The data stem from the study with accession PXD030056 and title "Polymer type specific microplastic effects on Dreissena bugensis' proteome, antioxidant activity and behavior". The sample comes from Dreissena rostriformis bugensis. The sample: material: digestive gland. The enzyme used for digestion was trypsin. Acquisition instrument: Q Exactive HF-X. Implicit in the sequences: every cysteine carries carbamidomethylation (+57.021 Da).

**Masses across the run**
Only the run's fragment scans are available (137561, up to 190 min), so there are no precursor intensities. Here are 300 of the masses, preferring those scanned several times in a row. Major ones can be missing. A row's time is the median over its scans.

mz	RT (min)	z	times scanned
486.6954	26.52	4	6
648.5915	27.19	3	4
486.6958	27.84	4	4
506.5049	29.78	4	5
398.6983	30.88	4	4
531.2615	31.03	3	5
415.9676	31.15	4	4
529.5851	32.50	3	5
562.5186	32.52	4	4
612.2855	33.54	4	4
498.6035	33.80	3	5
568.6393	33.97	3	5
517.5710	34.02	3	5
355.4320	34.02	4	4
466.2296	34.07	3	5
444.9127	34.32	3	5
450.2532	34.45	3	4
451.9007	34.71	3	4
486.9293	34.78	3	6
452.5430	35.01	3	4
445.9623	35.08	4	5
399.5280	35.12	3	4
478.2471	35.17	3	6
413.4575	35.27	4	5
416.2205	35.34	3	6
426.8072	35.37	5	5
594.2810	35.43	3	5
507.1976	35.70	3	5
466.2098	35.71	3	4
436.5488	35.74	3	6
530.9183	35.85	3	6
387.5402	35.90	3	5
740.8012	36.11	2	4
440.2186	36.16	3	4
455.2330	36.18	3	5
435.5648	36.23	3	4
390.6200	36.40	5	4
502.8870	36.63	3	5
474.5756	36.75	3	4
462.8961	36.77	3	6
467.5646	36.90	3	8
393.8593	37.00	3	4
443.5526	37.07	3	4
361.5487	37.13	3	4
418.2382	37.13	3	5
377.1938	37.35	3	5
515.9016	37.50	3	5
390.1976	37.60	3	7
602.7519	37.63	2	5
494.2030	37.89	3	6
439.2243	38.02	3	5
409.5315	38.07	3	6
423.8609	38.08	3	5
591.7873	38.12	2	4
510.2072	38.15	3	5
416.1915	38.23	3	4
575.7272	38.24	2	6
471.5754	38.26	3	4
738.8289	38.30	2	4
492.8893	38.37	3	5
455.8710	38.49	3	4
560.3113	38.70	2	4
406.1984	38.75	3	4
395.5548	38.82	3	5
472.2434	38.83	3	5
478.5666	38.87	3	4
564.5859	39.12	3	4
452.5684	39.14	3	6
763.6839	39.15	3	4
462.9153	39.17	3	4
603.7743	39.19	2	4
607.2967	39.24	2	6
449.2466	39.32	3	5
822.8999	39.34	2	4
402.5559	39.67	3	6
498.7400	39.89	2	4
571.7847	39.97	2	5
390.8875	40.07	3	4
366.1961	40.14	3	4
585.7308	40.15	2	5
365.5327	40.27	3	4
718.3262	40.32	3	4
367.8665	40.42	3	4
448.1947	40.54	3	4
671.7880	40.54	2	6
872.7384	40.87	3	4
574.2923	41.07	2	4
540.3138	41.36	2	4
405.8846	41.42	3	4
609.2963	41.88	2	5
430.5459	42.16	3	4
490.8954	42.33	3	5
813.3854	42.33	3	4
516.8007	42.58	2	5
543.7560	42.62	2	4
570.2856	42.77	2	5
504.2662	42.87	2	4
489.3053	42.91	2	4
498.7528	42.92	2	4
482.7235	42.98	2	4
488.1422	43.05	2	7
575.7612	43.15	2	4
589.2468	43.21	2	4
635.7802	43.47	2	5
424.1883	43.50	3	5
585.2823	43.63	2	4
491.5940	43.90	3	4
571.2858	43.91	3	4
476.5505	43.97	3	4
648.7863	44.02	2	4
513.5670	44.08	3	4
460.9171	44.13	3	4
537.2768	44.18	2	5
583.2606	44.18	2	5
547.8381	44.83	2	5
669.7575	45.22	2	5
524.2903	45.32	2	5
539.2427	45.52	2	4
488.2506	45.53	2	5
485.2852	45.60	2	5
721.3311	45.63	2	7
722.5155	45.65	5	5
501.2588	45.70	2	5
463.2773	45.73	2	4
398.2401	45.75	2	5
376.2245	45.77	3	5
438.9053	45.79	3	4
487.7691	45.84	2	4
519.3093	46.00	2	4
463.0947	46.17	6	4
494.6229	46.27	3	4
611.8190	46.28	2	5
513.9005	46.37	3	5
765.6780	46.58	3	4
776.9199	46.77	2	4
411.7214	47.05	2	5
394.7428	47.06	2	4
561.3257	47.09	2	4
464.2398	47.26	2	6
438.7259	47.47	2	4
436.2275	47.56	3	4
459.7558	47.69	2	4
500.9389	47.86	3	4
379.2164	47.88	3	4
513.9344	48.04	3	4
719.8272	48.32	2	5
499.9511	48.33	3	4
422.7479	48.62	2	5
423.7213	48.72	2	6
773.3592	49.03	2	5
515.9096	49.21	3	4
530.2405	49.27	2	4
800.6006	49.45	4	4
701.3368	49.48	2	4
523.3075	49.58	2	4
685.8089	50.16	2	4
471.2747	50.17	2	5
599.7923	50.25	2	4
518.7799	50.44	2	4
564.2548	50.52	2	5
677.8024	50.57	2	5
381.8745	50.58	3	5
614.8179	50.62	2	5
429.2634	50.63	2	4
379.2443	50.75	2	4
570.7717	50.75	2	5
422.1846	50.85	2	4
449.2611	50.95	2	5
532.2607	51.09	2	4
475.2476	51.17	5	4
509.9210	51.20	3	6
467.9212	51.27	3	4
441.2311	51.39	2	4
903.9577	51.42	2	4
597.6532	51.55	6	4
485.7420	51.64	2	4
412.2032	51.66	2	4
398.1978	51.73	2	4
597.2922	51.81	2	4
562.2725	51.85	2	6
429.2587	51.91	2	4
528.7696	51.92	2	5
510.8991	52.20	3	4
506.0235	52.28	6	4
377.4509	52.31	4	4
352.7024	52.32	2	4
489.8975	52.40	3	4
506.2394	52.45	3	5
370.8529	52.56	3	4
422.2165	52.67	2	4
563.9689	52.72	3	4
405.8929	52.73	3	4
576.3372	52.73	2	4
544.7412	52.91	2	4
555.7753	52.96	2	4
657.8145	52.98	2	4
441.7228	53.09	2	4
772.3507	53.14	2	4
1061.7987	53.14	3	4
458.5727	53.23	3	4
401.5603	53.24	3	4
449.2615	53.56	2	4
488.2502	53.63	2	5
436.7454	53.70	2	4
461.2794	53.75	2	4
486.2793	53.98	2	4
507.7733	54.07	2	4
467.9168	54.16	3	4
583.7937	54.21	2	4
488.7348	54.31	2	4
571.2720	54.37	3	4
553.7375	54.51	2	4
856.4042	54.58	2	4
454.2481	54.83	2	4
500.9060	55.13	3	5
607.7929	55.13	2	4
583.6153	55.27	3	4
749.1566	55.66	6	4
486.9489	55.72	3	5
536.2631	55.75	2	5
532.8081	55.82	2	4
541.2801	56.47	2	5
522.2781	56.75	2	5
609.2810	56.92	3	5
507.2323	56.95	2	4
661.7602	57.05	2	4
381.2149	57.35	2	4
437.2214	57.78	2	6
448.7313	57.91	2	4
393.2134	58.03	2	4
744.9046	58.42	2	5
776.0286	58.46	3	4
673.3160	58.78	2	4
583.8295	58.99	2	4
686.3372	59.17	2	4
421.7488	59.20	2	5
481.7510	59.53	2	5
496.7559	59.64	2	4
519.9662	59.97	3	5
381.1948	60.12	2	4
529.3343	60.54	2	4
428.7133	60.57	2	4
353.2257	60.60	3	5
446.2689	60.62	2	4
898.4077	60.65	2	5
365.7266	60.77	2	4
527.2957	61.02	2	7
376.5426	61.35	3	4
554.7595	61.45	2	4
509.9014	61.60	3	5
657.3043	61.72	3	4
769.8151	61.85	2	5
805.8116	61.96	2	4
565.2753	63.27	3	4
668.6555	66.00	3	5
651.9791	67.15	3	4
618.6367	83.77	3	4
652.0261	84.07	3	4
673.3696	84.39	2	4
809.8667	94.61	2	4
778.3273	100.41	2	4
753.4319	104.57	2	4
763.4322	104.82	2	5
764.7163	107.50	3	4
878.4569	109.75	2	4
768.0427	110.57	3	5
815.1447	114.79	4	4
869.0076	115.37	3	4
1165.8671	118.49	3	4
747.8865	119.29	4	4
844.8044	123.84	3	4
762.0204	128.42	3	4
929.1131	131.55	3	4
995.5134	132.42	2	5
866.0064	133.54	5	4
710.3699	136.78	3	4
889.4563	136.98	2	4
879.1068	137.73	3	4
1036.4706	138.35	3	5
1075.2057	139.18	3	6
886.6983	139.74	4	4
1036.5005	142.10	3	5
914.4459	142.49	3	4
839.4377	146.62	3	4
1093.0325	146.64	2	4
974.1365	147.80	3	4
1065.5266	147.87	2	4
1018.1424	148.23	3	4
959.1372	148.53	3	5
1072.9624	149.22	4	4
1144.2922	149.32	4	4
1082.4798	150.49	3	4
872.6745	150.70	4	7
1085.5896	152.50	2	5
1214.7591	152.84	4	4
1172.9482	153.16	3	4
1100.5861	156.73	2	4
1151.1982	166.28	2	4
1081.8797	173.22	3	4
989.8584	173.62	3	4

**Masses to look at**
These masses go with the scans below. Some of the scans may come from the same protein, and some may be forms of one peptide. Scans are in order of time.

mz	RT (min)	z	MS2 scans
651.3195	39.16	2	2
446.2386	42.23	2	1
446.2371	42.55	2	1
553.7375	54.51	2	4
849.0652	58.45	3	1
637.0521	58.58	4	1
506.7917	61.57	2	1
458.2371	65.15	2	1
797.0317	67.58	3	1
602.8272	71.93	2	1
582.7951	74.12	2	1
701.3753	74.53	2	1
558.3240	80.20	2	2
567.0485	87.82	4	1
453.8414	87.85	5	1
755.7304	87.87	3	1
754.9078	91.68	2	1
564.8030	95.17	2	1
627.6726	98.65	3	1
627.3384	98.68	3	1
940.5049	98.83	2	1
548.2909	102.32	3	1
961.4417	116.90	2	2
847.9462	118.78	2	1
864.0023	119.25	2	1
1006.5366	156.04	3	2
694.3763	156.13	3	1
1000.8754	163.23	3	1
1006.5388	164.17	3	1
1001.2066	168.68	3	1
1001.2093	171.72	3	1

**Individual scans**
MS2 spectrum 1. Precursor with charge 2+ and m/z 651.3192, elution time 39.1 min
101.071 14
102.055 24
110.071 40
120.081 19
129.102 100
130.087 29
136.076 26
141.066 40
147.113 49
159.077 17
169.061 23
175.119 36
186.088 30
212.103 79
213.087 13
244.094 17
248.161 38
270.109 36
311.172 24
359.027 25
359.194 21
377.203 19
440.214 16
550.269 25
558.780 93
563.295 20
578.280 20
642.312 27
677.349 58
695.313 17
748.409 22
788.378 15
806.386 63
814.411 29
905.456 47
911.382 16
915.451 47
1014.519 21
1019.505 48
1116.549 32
Candidate: no reliable match

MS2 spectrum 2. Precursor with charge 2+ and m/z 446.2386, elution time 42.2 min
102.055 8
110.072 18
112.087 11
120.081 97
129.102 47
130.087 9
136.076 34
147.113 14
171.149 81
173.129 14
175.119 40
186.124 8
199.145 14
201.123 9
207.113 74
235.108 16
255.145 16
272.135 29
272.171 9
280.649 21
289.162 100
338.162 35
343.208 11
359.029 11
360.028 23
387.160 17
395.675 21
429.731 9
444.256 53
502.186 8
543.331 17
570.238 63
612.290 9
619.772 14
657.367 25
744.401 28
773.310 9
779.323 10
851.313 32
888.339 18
Candidate: FSNVTAPR [0.99]
From: Staphylococcal nuclease domain-containing protein 1 (DPMN_051193, A0A9D4CJC2, Dreissena polymorpha)
Peak labels: 112.09 is imm R-17, 120.08 is imm F, 175.12 is y1, 207.11 is a2, 235.11 is b2, 255.15 is y2-17, 272.17 is y2, 343.21 is y3, 444.26 is y4, 543.33 is y5, 657.37 is y6, 744.40 is y7

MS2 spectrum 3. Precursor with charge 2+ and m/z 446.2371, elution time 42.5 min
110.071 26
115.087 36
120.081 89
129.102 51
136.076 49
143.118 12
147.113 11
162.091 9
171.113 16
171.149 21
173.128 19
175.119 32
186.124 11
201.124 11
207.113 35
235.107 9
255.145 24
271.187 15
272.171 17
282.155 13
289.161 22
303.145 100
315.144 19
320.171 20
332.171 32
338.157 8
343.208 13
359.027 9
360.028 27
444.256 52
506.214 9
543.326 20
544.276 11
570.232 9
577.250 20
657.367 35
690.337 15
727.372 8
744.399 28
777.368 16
Same precursor as scan 2 and at about the same time. Shared peaks include scan 2's b2, y1, y2, y3, y4, y5, y6 and y7.
Candidate: FSNVTAPR [0.99]
From: Staphylococcal nuclease domain-containing protein 1 (DPMN_051193, A0A9D4CJC2, Dreissena polymorpha)
Peak labels: 120.08 is imm F, 175.12 is y1, 207.11 is a2, 235.11 is b2, 255.15 is y2-17, 272.17 is y2, 343.21 is y3, 444.26 is y4, 543.33 is y5, 657.37 is y6, 727.37 is y7-17, 744.40 is y7

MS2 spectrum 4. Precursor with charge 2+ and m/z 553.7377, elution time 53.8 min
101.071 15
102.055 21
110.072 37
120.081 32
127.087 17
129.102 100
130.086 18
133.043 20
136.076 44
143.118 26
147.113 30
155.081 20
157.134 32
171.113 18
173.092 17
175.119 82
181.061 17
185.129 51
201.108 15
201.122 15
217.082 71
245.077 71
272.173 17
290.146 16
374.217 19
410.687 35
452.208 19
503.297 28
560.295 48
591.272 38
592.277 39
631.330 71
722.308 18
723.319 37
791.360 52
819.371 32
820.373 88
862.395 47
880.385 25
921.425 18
Candidate: DEACAWQAR [0.99]
From: Staphylococcal nuclease domain-containing protein 1 (DPMN_051193, A0A9D4CJC2, Dreissena polymorpha)
Peak labels: 101.07 is imm Q, 102.06 is imm E, 133.04 is imm C(cam), 175.12 is y1, 217.08 is a2, 245.08 is b2, 374.22 is y3, 560.30 is y4, 631.33 is y5, 791.36 is y6, 862.40 is y7

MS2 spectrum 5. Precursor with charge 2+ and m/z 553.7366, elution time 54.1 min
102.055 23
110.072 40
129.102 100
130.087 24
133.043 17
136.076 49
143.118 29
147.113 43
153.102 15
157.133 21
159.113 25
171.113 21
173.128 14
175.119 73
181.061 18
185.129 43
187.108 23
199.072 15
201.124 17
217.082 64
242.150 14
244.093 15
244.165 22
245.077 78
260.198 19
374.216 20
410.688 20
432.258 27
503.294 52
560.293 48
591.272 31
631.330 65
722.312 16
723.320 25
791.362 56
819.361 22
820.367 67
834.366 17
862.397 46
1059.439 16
Same precursor as scan 4 and at about the same time. The peaks in common include that scan's b2, y1, y3, y4, y5, y6 and y7.
Candidate: DEACAWQAR [0.99]
From: Staphylococcal nuclease domain-containing protein 1 (DPMN_051193, A0A9D4CJC2, Dreissena polymorpha)
Peak labels: 102.06 is imm E, 133.04 is imm C(cam), 175.12 is y1, 217.08 is a2, 245.08 is b2, 374.22 is y3, 560.29 is y4, 631.33 is y5, 791.36 is y6, 862.40 is y7

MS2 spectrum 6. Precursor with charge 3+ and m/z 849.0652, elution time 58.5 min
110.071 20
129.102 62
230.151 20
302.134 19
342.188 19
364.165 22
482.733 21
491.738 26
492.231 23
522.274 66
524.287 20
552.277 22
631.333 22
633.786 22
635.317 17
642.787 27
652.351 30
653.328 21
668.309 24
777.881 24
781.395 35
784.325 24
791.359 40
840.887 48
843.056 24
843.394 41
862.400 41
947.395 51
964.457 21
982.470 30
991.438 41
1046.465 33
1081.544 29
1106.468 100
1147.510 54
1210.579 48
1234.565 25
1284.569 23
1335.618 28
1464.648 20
Candidate: unassigned

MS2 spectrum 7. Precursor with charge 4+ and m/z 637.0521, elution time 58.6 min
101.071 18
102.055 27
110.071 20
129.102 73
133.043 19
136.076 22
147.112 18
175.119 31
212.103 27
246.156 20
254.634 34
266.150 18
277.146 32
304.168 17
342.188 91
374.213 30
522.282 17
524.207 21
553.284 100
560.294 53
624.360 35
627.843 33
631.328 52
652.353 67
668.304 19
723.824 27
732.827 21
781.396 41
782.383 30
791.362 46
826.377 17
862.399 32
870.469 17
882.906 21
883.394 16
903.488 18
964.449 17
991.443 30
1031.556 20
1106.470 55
Candidate: no reliable match

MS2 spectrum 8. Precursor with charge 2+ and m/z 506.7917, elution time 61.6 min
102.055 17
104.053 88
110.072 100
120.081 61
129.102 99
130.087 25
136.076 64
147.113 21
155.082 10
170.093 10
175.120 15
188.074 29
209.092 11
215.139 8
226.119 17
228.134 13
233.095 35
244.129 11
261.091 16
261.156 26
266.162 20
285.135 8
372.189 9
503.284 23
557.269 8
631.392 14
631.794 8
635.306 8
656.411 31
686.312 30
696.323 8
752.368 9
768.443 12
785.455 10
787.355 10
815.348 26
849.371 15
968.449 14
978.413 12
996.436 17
Candidate: INEPALVTR [0.90]
From: Uncharacterized protein (DPMN_144867, A0A9D4F405, Dreissena polymorpha)
Peak labels: 102.06 is imm E, 175.12 is y1, 228.13 is b2, 656.41 is y6, 785.46 is y7

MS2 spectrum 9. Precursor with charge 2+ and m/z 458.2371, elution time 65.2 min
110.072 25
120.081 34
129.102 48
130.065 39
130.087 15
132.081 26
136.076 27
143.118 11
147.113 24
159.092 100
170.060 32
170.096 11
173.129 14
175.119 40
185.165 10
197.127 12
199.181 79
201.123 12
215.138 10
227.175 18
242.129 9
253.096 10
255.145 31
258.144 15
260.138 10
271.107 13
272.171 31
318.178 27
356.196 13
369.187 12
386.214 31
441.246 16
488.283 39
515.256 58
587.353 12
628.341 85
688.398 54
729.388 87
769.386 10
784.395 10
Candidate: WTIENPR [0.99]
From: Staphylococcal nuclease domain-containing protein 1 (DPMN_051193, A0A9D4CJC2, Dreissena polymorpha)
Peak labels: 159.09 is imm W, 175.12 is y1, 197.13 is internal-TI-18, 215.14 is internal-TI, 255.15 is y2-17, 260.14 is a2, 272.17 is y2, 356.20 is y6-18(2+), 369.19 is y3-17, 386.21 is y3, 515.26 is y4, 628.34 is y5, 729.39 is y6

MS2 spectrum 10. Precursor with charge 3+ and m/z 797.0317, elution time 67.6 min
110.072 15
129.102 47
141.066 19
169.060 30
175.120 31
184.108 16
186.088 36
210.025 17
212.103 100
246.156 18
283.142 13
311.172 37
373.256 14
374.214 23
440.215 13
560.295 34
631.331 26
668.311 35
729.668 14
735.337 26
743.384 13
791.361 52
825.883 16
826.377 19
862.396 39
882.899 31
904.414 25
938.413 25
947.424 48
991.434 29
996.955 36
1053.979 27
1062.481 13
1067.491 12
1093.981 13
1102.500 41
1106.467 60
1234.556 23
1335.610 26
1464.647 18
Candidate: unidentified

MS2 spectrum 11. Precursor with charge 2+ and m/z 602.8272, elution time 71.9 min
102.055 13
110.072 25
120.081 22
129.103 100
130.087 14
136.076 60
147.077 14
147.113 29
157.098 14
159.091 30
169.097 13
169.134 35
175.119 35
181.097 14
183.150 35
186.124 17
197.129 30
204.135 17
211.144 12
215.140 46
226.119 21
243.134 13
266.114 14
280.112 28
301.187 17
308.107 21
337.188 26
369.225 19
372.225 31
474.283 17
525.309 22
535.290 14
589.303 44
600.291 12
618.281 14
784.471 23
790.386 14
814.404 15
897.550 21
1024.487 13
Candidate: CFLSSIKPPR [0.90]
From: Staphylococcal nuclease domain-containing protein 1 (DPMN_051193, A0A9D4CJC2, Dreissena polymorpha)
Peak labels: 120.08 is imm F, 175.12 is y1, 280.11 is a2, 308.11 is b2, 369.23 is y3, 784.47 is y7, 897.55 is y8

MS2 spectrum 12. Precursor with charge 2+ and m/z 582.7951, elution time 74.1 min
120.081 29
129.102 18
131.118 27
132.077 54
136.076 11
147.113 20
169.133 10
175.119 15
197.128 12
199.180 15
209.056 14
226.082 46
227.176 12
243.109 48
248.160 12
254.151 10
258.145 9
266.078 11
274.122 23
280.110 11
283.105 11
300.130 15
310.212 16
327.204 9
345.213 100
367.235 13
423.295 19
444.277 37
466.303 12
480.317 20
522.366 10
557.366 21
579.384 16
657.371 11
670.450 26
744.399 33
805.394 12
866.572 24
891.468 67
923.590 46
Compared with scan 2, the neutral mass is about 273.11 Da heavier. Recurring here: scan 2's y1, y6 and y7.
Candidate: LCFSNVTAPR [0.80]; else another sequence or form [0.20]
From: Staphylococcal nuclease domain-containing protein 1 (DPMN_051193, A0A9D4CJC2, Dreissena polymorpha), if the peptide is right
Peak labels: 120.08 is imm F, 175.12 is y1, 274.12 is b2, 657.37 is y6, 744.40 is y7, 891.47 is y8

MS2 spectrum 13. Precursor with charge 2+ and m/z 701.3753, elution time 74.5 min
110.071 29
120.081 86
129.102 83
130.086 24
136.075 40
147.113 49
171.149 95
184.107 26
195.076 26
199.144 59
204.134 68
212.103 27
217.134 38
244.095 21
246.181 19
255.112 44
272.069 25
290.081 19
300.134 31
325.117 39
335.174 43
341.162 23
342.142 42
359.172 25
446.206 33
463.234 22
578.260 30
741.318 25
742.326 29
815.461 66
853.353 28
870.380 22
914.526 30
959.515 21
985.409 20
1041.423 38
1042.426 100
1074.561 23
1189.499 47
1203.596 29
Candidate: VVECVNGDALVVK [0.99]
From: Staphylococcal nuclease domain-containing protein 1 (DPMN_051193, A0A9D4CJC2, Dreissena polymorpha)
Peak labels: 129.10 is y1-18, 130.09 is y1-17, 147.11 is y1, 171.15 is a2, 199.14 is b2, 246.18 is y2, 741.32 is b7-17, 815.46 is y8, 914.53 is y9, 1074.56 is y10, 1203.60 is y11

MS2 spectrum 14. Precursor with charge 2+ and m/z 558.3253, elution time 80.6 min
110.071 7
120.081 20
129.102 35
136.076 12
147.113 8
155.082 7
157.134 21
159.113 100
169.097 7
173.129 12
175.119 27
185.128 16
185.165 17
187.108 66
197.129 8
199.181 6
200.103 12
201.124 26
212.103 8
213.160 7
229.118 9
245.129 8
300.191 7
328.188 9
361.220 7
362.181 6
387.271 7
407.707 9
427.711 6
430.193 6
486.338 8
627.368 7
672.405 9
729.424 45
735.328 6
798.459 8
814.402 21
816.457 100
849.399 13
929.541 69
Candidate: SVLSGDAVVIR [0.99]
From: Staphylococcal nuclease domain-containing protein 1 (DPMN_051193, A0A9D4CJC2, Dreissena polymorpha)
Peak labels: 159.11 is a2, 169.10 is b2-18, 173.13 is internal-LS-28, 175.12 is y1, 185.17 is internal-VL-28, 187.11 is b2, 201.12 is internal-LS, 213.16 is internal-VL, 300.19 is b3, 328.19 is y6-17(2+), 387.27 is y3, 486.34 is y4, 672.41 is y6, 729.42 is y7, 816.46 is y8, 929.54 is y9

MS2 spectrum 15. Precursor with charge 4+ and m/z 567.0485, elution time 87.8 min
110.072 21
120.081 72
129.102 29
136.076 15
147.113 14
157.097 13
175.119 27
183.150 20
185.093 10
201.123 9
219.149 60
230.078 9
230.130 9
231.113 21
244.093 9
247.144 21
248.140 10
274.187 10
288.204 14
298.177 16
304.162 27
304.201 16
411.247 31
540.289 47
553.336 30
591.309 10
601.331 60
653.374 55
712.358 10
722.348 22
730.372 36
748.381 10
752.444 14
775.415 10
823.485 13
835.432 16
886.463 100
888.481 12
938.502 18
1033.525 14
Candidate: QFVDSFHQKPIDAVIEHVR [0.99]
From: Staphylococcal nuclease domain-containing protein 1 (DPMN_051193, A0A9D4CJC2, Dreissena polymorpha)
Peak labels: 110.07 is imm H, 120.08 is imm F, 175.12 is y1, 248.14 is a2, 274.19 is y2, 411.25 is y3, 540.29 is y4, 653.37 is y5, 752.44 is y6, 823.49 is y7, 888.48 is y15(2+), 938.50 is y8

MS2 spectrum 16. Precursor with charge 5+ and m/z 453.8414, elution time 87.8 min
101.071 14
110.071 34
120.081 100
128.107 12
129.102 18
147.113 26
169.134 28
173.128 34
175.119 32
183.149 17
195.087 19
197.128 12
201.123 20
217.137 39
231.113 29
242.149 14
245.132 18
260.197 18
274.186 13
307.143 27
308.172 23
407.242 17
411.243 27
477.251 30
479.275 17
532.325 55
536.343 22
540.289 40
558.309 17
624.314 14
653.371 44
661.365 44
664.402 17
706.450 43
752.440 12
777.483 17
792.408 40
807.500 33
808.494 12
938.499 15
Same neutral mass as scan 15, at another charge and at about the same time. Shared peaks include scan 15's y1, y2, y3, y4, y5, y6 and y8.
Candidate: QFVDSFHQKPIDAVIEHVR [0.90]
From: Staphylococcal nuclease domain-containing protein 1 (DPMN_051193, A0A9D4CJC2, Dreissena polymorpha)
Peak labels: 101.07 is a1, 110.07 is imm H, 120.08 is imm F, 175.12 is y1, 274.19 is y2, 411.24 is y3, 540.29 is y4, 653.37 is y5, 752.44 is y6, 938.50 is y8

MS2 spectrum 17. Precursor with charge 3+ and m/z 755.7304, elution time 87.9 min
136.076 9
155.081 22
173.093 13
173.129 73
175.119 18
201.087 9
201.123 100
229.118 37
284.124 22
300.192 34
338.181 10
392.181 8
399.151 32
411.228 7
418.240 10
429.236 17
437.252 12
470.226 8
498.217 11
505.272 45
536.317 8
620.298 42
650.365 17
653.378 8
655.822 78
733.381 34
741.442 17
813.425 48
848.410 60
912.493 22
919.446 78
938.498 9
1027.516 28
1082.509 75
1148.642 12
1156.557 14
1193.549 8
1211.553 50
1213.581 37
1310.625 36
The same neutral mass as scan 16, in a different charge state and at about the same time. The peaks in common include that scan's y1, y5 and y8.
Candidate: QFVDSFHQKPIDAVIEHVR [0.60]; else another sequence or form [0.40]
From: Staphylococcal nuclease domain-containing protein 1 (DPMN_051193, A0A9D4CJC2, Dreissena polymorpha), if the peptide is right
Peak labels: 175.12 is y1, 653.38 is y5, 655.82 is b11-17(2+), 919.45 is b16-17(2+), 938.50 is y8, 1148.64 is y10
Probable co-eluting peptide: SIVEYADIDSGSVR, 2+, precursor 755.87. Ions: 201.12 is b2, 300.19 is b3, 418.24 is y4, 429.24 is b4, 505.27 is y5, 620.30 is y6, 733.38 is y7, 848.41 is y8, 1082.51 is y10, 1211.55 is y11, 1310.63 is y12

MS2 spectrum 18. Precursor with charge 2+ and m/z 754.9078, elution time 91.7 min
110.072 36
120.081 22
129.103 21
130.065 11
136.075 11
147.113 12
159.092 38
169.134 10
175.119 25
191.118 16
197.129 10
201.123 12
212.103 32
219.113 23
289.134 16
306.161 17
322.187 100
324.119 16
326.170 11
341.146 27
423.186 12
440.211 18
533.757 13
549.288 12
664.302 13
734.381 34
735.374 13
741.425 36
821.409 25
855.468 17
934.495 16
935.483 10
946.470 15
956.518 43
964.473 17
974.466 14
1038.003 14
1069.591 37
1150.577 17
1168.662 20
Candidate: NPEVITNPENIIR [0.99]
From: Staphylococcal nuclease domain-containing protein 1 (DPMN_051193, A0A9D4CJC2, Dreissena polymorpha)
Peak labels: 175.12 is y1, 212.10 is b2, 324.12 is b3-17, 326.17 is internal-PEV, 341.15 is b3, 423.19 is b4-17, 440.21 is b4, 741.43 is y6, 855.47 is y7, 956.52 is y8, 1069.59 is y9, 1168.66 is y10

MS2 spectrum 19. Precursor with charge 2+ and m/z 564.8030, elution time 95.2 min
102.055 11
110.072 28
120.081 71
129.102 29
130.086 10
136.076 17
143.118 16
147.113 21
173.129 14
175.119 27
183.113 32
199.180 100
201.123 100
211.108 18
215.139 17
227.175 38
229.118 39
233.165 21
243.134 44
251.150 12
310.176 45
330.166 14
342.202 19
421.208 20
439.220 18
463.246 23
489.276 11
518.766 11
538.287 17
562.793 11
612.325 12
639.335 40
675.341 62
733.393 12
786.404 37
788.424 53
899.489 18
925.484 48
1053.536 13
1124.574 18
Candidate: EVLFTVEYK selected as M+1 [0.99]
From: Staphylococcal nuclease domain-containing protein 1 (DPMN_051193, A0A9D4CJC2, Dreissena polymorpha)
Peak labels: 102.06 is a1, 120.08 is imm F, 129.10 is y1-18, 130.09 is y1-17, 136.08 is imm Y, 147.11 is y1, 201.12 is a2, 211.11 is b2-18, 229.12 is b2, 310.18 is y2, 330.17 is internal-TVE, 342.20 is b3, 421.21 is y3-18, 439.22 is y3, 489.28 is b4, 538.29 is y4, 639.34 is y5, 786.40 is y6, 899.49 is y7

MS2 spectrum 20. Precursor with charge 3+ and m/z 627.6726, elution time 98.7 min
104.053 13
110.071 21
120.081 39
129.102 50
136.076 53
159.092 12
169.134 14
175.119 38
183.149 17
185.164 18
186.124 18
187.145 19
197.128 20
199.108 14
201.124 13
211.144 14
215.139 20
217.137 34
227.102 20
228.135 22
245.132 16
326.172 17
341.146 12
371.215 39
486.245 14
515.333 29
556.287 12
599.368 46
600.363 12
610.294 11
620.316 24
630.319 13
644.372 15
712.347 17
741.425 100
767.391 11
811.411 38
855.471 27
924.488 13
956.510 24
Candidate: GKWNPEVITNPENIIR selected as M+1 [0.99]
From: Staphylococcal nuclease domain-containing protein 1 (DPMN_051193, A0A9D4CJC2, Dreissena polymorpha)
Peak labels: 159.09 is imm W, 175.12 is y1, 186.12 is b2, 187.15 is internal-IT-28, 197.13 is internal-IT-18, 199.11 is internal-PE-28, 215.14 is internal-IT, 227.10 is internal-PE, 228.14 is internal-NI, 326.17 is internal-PEV, 341.15 is internal-NPE, 371.22 is y6(2+), 486.25 is b4, 515.33 is y4, 644.37 is y5, 712.35 is b6, 741.43 is y6, 811.41 is b7, 855.47 is y7, 924.49 is b8, 956.51 is y8

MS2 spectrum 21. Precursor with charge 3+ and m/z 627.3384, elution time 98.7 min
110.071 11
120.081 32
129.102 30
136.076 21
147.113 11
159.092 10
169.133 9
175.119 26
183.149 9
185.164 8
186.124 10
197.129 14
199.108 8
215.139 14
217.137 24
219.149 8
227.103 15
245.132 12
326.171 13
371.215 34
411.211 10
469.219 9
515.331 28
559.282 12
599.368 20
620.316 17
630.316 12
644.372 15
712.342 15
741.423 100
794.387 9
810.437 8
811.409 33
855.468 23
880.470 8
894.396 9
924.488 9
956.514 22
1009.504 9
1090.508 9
Against scan 18, this peptide measures about 371.19 Da heavier. The peaks in common include that scan's y1, y6, y7 and y8. Shifted by that mass: that scan's b3 to 712.34 (b6 here), b4 to 811.41 (b7 here).
Candidate: GKWNPEVITNPENIIR [0.99]
From: Staphylococcal nuclease domain-containing protein 1 (DPMN_051193, A0A9D4CJC2, Dreissena polymorpha)
Peak labels: 159.09 is imm W, 175.12 is y1, 186.12 is b2, 197.13 is internal-IT-18, 199.11 is internal-PE-28, 215.14 is internal-IT, 227.10 is internal-PE, 326.17 is internal-PEV, 371.22 is y6(2+), 469.22 is b4-17, 515.33 is y4, 644.37 is y5, 712.34 is b6, 741.42 is y6, 794.39 is b7-17, 811.41 is b7, 855.47 is y7, 924.49 is b8, 956.51 is y8

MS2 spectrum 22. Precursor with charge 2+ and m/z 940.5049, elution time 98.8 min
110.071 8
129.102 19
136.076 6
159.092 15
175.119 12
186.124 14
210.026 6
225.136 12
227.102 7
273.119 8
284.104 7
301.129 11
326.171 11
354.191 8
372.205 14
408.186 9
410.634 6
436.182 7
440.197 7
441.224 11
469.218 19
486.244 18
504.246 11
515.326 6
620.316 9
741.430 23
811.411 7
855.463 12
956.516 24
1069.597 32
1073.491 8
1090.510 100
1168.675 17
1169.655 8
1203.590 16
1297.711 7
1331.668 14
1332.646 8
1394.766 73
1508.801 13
The same neutral mass as scan 21, in a different charge state and at about the same time. Shared peaks include that scan's b2, b7, y1, y4, y6, y7 and y8.
Candidate: GKWNPEVITNPENIIR [0.99]
From: Staphylococcal nuclease domain-containing protein 1 (DPMN_051193, A0A9D4CJC2, Dreissena polymorpha)
Peak labels: 159.09 is imm W, 175.12 is y1, 186.12 is b2, 227.10 is internal-PE, 301.13 is internal-WN, 326.17 is internal-PEV, 354.19 is b3-18, 372.21 is b3, 469.22 is b4-17, 486.24 is b4, 515.33 is y4, 741.43 is y6, 811.41 is b7, 855.46 is y7, 956.52 is y8, 1069.60 is y9, 1168.68 is y10, 1297.71 is y11, 1394.77 is y12, 1508.80 is y13

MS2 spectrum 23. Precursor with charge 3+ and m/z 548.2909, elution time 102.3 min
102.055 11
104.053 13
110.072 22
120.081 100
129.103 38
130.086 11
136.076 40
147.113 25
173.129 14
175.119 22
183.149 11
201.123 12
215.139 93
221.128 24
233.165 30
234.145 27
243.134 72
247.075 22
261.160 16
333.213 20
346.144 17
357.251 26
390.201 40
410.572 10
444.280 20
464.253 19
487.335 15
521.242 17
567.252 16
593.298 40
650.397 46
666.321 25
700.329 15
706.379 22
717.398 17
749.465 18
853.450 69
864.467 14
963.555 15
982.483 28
Candidate: NVHSEVLFCLSPLK [0.99]
From: Uncharacterized protein (DPMN_121538, A0A9D4GQP6, Dreissena polymorpha)
Peak labels: 102.06 is imm E, 110.07 is imm H, 120.08 is imm F, 129.10 is y1-18, 130.09 is y1-17, 147.11 is y1, 357.25 is y3, 390.20 is b7(2+), 444.28 is y4, 567.25 is b5, 666.32 is b6, 706.38 is y12-18(2+), 717.40 is y6, 864.47 is y7

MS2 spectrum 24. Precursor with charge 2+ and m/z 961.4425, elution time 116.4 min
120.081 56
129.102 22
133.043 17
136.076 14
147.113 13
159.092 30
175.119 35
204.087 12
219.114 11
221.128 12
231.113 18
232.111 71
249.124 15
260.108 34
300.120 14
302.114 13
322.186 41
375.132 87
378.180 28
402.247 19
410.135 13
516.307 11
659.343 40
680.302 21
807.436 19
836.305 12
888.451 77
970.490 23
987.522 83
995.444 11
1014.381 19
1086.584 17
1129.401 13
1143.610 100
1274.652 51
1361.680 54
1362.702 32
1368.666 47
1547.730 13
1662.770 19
Candidate: CVDWSMGVVTQGAENLR [0.90]
From: Staphylococcal nuclease domain-containing protein 1 (DPMN_051193, A0A9D4CJC2, Dreissena polymorpha)
Peak labels: 133.04 is a1, 159.09 is imm W, 175.12 is y1, 232.11 is a2, 260.11 is b2, 302.11 is internal-DW, 375.13 is b3, 402.25 is y3, 659.34 is y6, 836.31 is b7, 888.45 is y8, 970.49 is y9-17, 987.52 is y9, 1086.58 is y10, 1143.61 is y11, 1274.65 is y12, 1361.68 is y13, 1662.77 is y15

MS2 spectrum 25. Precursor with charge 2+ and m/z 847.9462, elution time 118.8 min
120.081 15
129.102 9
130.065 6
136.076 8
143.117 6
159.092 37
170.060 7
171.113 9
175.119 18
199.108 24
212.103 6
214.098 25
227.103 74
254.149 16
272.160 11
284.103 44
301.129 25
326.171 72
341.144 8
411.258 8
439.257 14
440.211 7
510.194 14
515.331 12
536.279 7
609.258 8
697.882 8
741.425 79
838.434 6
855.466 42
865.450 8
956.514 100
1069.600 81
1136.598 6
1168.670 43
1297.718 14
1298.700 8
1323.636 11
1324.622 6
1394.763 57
Against scan 21, this peptide measures about 185.12 Da lighter. The peaks in common include that scan's y1, y4, y6, y7 and y8.
Candidate: WNPEVITNPENIIR [0.99]
From: Staphylococcal nuclease domain-containing protein 1 (DPMN_051193, A0A9D4CJC2, Dreissena polymorpha)
Peak labels: 159.09 is imm W, 175.12 is y1, 199.11 is internal-PE-28, 212.10 is internal-NP, 227.10 is internal-PE, 284.10 is b2-17, 301.13 is b2, 326.17 is internal-PEV, 341.14 is internal-NPE, 439.26 is internal-PEVI, 440.21 is internal-NPEV, 510.19 is b4-17, 515.33 is y4, 697.88 is y12(2+), 741.43 is y6, 838.43 is y7-17, 855.47 is y7, 956.51 is y8, 1069.60 is y9, 1168.67 is y10, 1297.72 is y11, 1394.76 is y12

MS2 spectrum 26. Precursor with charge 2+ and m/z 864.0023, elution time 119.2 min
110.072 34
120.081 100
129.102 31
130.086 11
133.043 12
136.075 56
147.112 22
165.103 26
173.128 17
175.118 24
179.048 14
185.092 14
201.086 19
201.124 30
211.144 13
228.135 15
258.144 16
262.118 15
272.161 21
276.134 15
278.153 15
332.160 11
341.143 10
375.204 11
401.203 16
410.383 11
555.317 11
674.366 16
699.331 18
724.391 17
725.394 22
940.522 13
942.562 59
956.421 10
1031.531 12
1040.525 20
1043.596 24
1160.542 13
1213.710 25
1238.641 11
Candidate: SLAELGLTPTGSLVIQK [0.90]
From: UBX domain-containing protein 4 (DPMN_058112, A0A9D4C151, Dreissena polymorpha)
Peak labels: 129.10 is y1-18, 130.09 is y1-17, 147.11 is y1, 173.13 is a2, 201.12 is b2, 258.14 is y2-17, 272.16 is b3, 401.20 is b4, 555.32 is internal-PTGSLV, 942.56 is y9, 1213.71 is y12

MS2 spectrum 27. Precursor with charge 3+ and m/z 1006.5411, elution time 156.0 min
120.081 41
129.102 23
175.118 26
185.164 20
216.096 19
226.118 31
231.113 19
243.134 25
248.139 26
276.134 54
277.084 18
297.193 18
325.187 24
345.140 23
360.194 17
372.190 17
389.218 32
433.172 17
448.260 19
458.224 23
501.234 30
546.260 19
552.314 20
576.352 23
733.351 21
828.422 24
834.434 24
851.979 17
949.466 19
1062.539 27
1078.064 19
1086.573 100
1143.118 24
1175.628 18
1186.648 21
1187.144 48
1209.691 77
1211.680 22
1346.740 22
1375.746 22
Candidate: IVM(ox)EGVSNQN(deam)ILGSVLHPNGNIAELLLR [0.35]; else IVM(ox)EGVSN(deam)QNILGSVLHPNGNIAELLLR [0.35]; else IVM(ox)EGVSNQ(deam)NILGSVLHPNGNIAELLLR [0.10]; else IVM(ox)EGVSNQNILGSVLHPNGNIAELLLR selected as M+1 [0.05]; else another sequence or form [0.15]
From: Staphylococcal nuclease domain-containing protein 1 (DPMN_051193, A0A9D4CJC2, Dreissena polymorpha)
Peak labels, assuming the first: 175.12 is y1, 185.16 is a2, 360.19 is b3, 433.17 is internal-VM(ox)EG, 546.26 is b5, 851.98 is y16(2+), 1187.14 is y22(2+), 1209.69 is y11, 1346.74 is y12

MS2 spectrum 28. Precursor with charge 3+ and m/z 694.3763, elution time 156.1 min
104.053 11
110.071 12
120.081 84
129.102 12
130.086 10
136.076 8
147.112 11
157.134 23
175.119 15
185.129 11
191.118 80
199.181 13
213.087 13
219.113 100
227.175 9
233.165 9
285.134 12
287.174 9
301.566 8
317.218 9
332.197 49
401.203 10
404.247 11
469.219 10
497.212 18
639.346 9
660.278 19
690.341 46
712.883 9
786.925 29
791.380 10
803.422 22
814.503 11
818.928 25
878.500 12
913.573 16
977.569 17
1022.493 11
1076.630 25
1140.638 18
Candidate: AFLLPDFHYVTIM(ox)LSGIK [0.99]
From: Staphylococcal nuclease domain-containing protein 1 (DPMN_051193, A0A9D4CJC2, Dreissena polymorpha)
Peak labels: 104.05 is imm M, 110.07 is imm H, 120.08 is imm F, 129.10 is y1-18, 130.09 is y1-17, 136.08 is imm Y, 147.11 is y1, 191.12 is a2, 199.18 is internal-LL-28, 213.09 is internal-PD, 219.11 is b2, 227.18 is internal-LL, 285.13 is internal-FH, 317.22 is y3, 332.20 is b3, 404.25 is y4, 497.21 is internal-PDFH, 639.35 is y11(2+), 660.28 is internal-PDFHY, 712.88 is y12(2+), 786.93 is y14-64(2+), 814.50 is y8-64, 818.93 is y14(2+), 878.50 is y8, 913.57 is y9-64, 977.57 is y9, 1076.63 is y10-64, 1140.64 is y10

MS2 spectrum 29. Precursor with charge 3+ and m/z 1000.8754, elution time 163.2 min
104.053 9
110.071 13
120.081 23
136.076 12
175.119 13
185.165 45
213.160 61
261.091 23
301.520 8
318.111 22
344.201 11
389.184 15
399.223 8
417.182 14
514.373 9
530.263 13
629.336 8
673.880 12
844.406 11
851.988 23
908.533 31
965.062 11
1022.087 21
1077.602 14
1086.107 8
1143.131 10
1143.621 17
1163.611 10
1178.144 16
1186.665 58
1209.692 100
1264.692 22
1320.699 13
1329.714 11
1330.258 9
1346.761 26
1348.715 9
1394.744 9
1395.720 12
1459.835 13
Candidate: IVMEGVSNQNILGSVLHPNGNIAELLLR [0.90]
From: Staphylococcal nuclease domain-containing protein 1 (DPMN_051193, A0A9D4CJC2, Dreissena polymorpha)
Peak labels: 104.05 is imm M, 110.07 is imm H, 175.12 is y1, 185.17 is a2, 213.16 is b2, 261.09 is internal-ME, 318.11 is internal-MEG, 344.20 is b3, 417.18 is internal-VMEG, 514.37 is y4, 530.26 is b5, 629.34 is b6, 673.88 is y12(2+), 851.99 is y16(2+), 908.53 is y17(2+), 965.06 is y18(2+), 1022.09 is y19(2+), 1077.60 is y20-17(2+), 1086.11 is y20(2+), 1143.13 is y21(2+), 1178.14 is y22-17(2+), 1186.67 is y22(2+), 1209.69 is y11, 1264.69 is y24(2+), 1320.70 is y25-17(2+), 1329.71 is y12-17, 1346.76 is y12, 1348.72 is b26-17(2+), 1394.74 is y26(2+), 1459.84 is y13

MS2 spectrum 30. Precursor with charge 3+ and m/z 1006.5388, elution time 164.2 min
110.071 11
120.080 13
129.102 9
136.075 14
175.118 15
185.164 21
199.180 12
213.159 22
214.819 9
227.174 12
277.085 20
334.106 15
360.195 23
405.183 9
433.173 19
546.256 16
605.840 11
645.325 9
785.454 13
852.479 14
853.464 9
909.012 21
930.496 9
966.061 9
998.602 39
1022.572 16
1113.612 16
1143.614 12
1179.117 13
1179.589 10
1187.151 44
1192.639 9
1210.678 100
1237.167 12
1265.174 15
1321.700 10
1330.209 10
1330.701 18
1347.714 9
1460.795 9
Candidate: IVM(ox)EGVSNQNILGSVLHPN(deam)GNIAELLLR [0.98]
From: Staphylococcal nuclease domain-containing protein 1 (DPMN_051193, A0A9D4CJC2, Dreissena polymorpha)
Peak labels: 110.07 is imm H, 175.12 is y1, 185.16 is a2, 199.18 is internal-IL-28, 213.16 is b2, 227.17 is internal-IL, 277.09 is internal-M(ox)E, 334.11 is internal-M(ox)EG, 360.20 is b3, 433.17 is internal-VM(ox)EG, 546.26 is b5, 605.84 is y11(2+), 645.33 is b6, 852.48 is y16(2+), 909.01 is y17(2+), 998.60 is y9, 1022.57 is y19(2+), 1113.61 is y10, 1143.61 is y21(2+), 1179.12 is b23-18(2+), 1179.59 is b23-17(2+), 1187.15 is y22(2+), 1192.64 is y11-18, 1210.68 is y11, 1265.17 is y24(2+), 1330.70 is y12-17, 1347.71 is y12, 1460.80 is y13

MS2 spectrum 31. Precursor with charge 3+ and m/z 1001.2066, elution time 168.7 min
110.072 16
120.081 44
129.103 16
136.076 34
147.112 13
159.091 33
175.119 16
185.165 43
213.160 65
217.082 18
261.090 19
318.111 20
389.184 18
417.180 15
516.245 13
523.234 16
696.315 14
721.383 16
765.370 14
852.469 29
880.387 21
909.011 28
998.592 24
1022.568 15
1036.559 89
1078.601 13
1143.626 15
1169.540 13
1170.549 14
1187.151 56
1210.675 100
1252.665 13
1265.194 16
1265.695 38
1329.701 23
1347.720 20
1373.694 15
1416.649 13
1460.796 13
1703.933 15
Compared with scan 29, the neutral mass is about 0.99 Da heavier. The peaks in common include scan 29's b2 and y1. Moved by the same mass, divided by the ion's charge: that scan's y11 to 1210.68, y16(2+) to 852.47, y17(2+) to 909.01, y19(2+) to 1022.57, y21(2+) to 1143.63.
Candidate: IVMEGVSNQNILGSVLHPN(deam)GNIAELLLR [0.85]; else another sequence or form [0.15]
From: Staphylococcal nuclease domain-containing protein 1 (DPMN_051193, A0A9D4CJC2, Dreissena polymorpha)
Peak labels: 110.07 is imm H, 175.12 is y1, 185.17 is a2, 213.16 is b2, 261.09 is internal-ME, 318.11 is internal-MEG, 417.18 is internal-VMEG, 852.47 is y16(2+), 909.01 is y17(2+), 998.59 is y9, 1022.57 is y19(2+), 1143.63 is y21(2+), 1187.15 is y22(2+), 1210.68 is y11, 1265.19 is y24(2+), 1265.70 is y24(2+) 13C, 1329.70 is y25(2+), 1347.72 is y12, 1460.80 is y13, 1703.93 is y16

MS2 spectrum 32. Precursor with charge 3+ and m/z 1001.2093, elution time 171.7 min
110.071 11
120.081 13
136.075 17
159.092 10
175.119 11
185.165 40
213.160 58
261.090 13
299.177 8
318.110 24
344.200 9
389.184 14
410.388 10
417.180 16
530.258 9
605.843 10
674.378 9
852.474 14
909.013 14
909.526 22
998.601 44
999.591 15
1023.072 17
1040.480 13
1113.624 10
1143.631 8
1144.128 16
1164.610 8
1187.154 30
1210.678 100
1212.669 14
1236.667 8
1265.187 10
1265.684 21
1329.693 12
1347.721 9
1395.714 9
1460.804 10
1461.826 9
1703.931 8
The same precursor as scan 31, but 3 min later. Shared peaks include that scan's y13, y16, y16(2+), y17(2+), y21(2+), y22(2+), y24(2+) and y25(2+).
Candidate: IVMEGVSNQNILGSVLHPN(deam)GNIAELLLR [0.90]
From: Staphylococcal nuclease domain-containing protein 1 (DPMN_051193, A0A9D4CJC2, Dreissena polymorpha)
Peak labels: 110.07 is imm H, 175.12 is y1, 185.17 is a2, 213.16 is b2, 261.09 is internal-ME, 318.11 is internal-MEG, 344.20 is b3, 417.18 is internal-VMEG, 530.26 is b5, 605.84 is y11(2+), 674.38 is y12(2+), 852.47 is y16(2+), 909.01 is y17(2+), 998.60 is y9, 1113.62 is y10, 1143.63 is y21(2+), 1144.13 is y21(2+) 13C, 1187.15 is y22(2+), 1210.68 is y11, 1236.67 is y23(2+), 1265.19 is y24(2+), 1265.68 is y24(2+) 13C, 1329.69 is y25(2+), 1347.72 is y12, 1460.80 is y13, 1703.93 is y16

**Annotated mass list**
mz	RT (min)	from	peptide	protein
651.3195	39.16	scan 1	unassigned	-
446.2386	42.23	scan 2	FSNVTAPR	Staphylococcal nuclease domain-containing protein 1 (A0A9D4CJC2)
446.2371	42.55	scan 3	FSNVTAPR	Staphylococcal nuclease domain-containing protein 1 (A0A9D4CJC2)
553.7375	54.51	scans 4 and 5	DEACAWQAR	Staphylococcal nuclease domain-containing protein 1 (A0A9D4CJC2)
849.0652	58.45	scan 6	unassigned	-
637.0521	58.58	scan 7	unassigned	-
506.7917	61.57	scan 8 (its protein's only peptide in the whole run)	INEPALVTR	Uncharacterized protein (A0A9D4F405) (rests on one peptide)
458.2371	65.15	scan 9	WTIENPR	Staphylococcal nuclease domain-containing protein 1 (A0A9D4CJC2)
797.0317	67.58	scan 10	unassigned	-
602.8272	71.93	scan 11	CFLSSIKPPR	Staphylococcal nuclease domain-containing protein 1 (A0A9D4CJC2)
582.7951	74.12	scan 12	LCFSNVTAPR (uncertain)	Staphylococcal nuclease domain-containing protein 1 (A0A9D4CJC2), if the peptide is right
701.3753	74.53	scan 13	VVECVNGDALVVK	Staphylococcal nuclease domain-containing protein 1 (A0A9D4CJC2)
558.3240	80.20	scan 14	SVLSGDAVVIR	Staphylococcal nuclease domain-containing protein 1 (A0A9D4CJC2)
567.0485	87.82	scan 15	QFVDSFHQKPIDAVIEHVR	Staphylococcal nuclease domain-containing protein 1 (A0A9D4CJC2)
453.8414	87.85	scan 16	QFVDSFHQKPIDAVIEHVR	Staphylococcal nuclease domain-containing protein 1 (A0A9D4CJC2)
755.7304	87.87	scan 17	QFVDSFHQKPIDAVIEHVR (uncertain)	Staphylococcal nuclease domain-containing protein 1 (A0A9D4CJC2), if the peptide is right
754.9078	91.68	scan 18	NPEVITNPENIIR	Staphylococcal nuclease domain-containing protein 1 (A0A9D4CJC2)
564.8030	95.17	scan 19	EVLFTVEYK selected as M+1	Staphylococcal nuclease domain-containing protein 1 (A0A9D4CJC2)
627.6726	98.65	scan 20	GKWNPEVITNPENIIR selected as M+1	Staphylococcal nuclease domain-containing protein 1 (A0A9D4CJC2)
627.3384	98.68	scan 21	GKWNPEVITNPENIIR	Staphylococcal nuclease domain-containing protein 1 (A0A9D4CJC2)
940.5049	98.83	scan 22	GKWNPEVITNPENIIR	Staphylococcal nuclease domain-containing protein 1 (A0A9D4CJC2)
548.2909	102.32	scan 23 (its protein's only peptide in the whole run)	NVHSEVLFCLSPLK	Uncharacterized protein (A0A9D4GQP6) (rests on one peptide)
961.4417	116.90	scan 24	CVDWSMGVVTQGAENLR	Staphylococcal nuclease domain-containing protein 1 (A0A9D4CJC2)
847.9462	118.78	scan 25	WNPEVITNPENIIR	Staphylococcal nuclease domain-containing protein 1 (A0A9D4CJC2)
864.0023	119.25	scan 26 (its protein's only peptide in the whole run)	SLAELGLTPTGSLVIQK	UBX domain-containing protein 4 (A0A9D4C151) (rests on one peptide)
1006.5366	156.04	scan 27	IVM(ox)EGVSNQN(deam)ILGSVLHPNGNIAELLLR (modification uncertain)	Staphylococcal nuclease domain-containing protein 1 (A0A9D4CJC2)
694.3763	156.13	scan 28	AFLLPDFHYVTIM(ox)LSGIK	Staphylococcal nuclease domain-containing protein 1 (A0A9D4CJC2)
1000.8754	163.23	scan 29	IVMEGVSNQNILGSVLHPNGNIAELLLR	Staphylococcal nuclease domain-containing protein 1 (A0A9D4CJC2)
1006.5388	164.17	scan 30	IVM(ox)EGVSNQNILGSVLHPN(deam)GNIAELLLR	Staphylococcal nuclease domain-containing protein 1 (A0A9D4CJC2)
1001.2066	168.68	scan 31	IVMEGVSNQNILGSVLHPN(deam)GNIAELLLR	Staphylococcal nuclease domain-containing protein 1 (A0A9D4CJC2)
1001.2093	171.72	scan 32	IVMEGVSNQNILGSVLHPN(deam)GNIAELLLR	Staphylococcal nuclease domain-containing protein 1 (A0A9D4CJC2)

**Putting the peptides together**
- Scans 2, 3, 4, 5, 9, 11, 13, 14, 15, 16, 18, 19, 20, 21, 22, 24, 25, 27, 28, 29, 30, 31 and 32: 14 peptides of Staphylococcal nuclease domain-containing protein 1 (DPMN_051193, A0A9D4CJC2, Dreissena polymorpha). These scans cover residues 14-24, 39-46, 63-71, 82-90, 155-170, 174-199, 206-223, 259-286, 292-308, 345-357 and 366-375 of its 907 residues. Scans 12 and 17 may belong here too.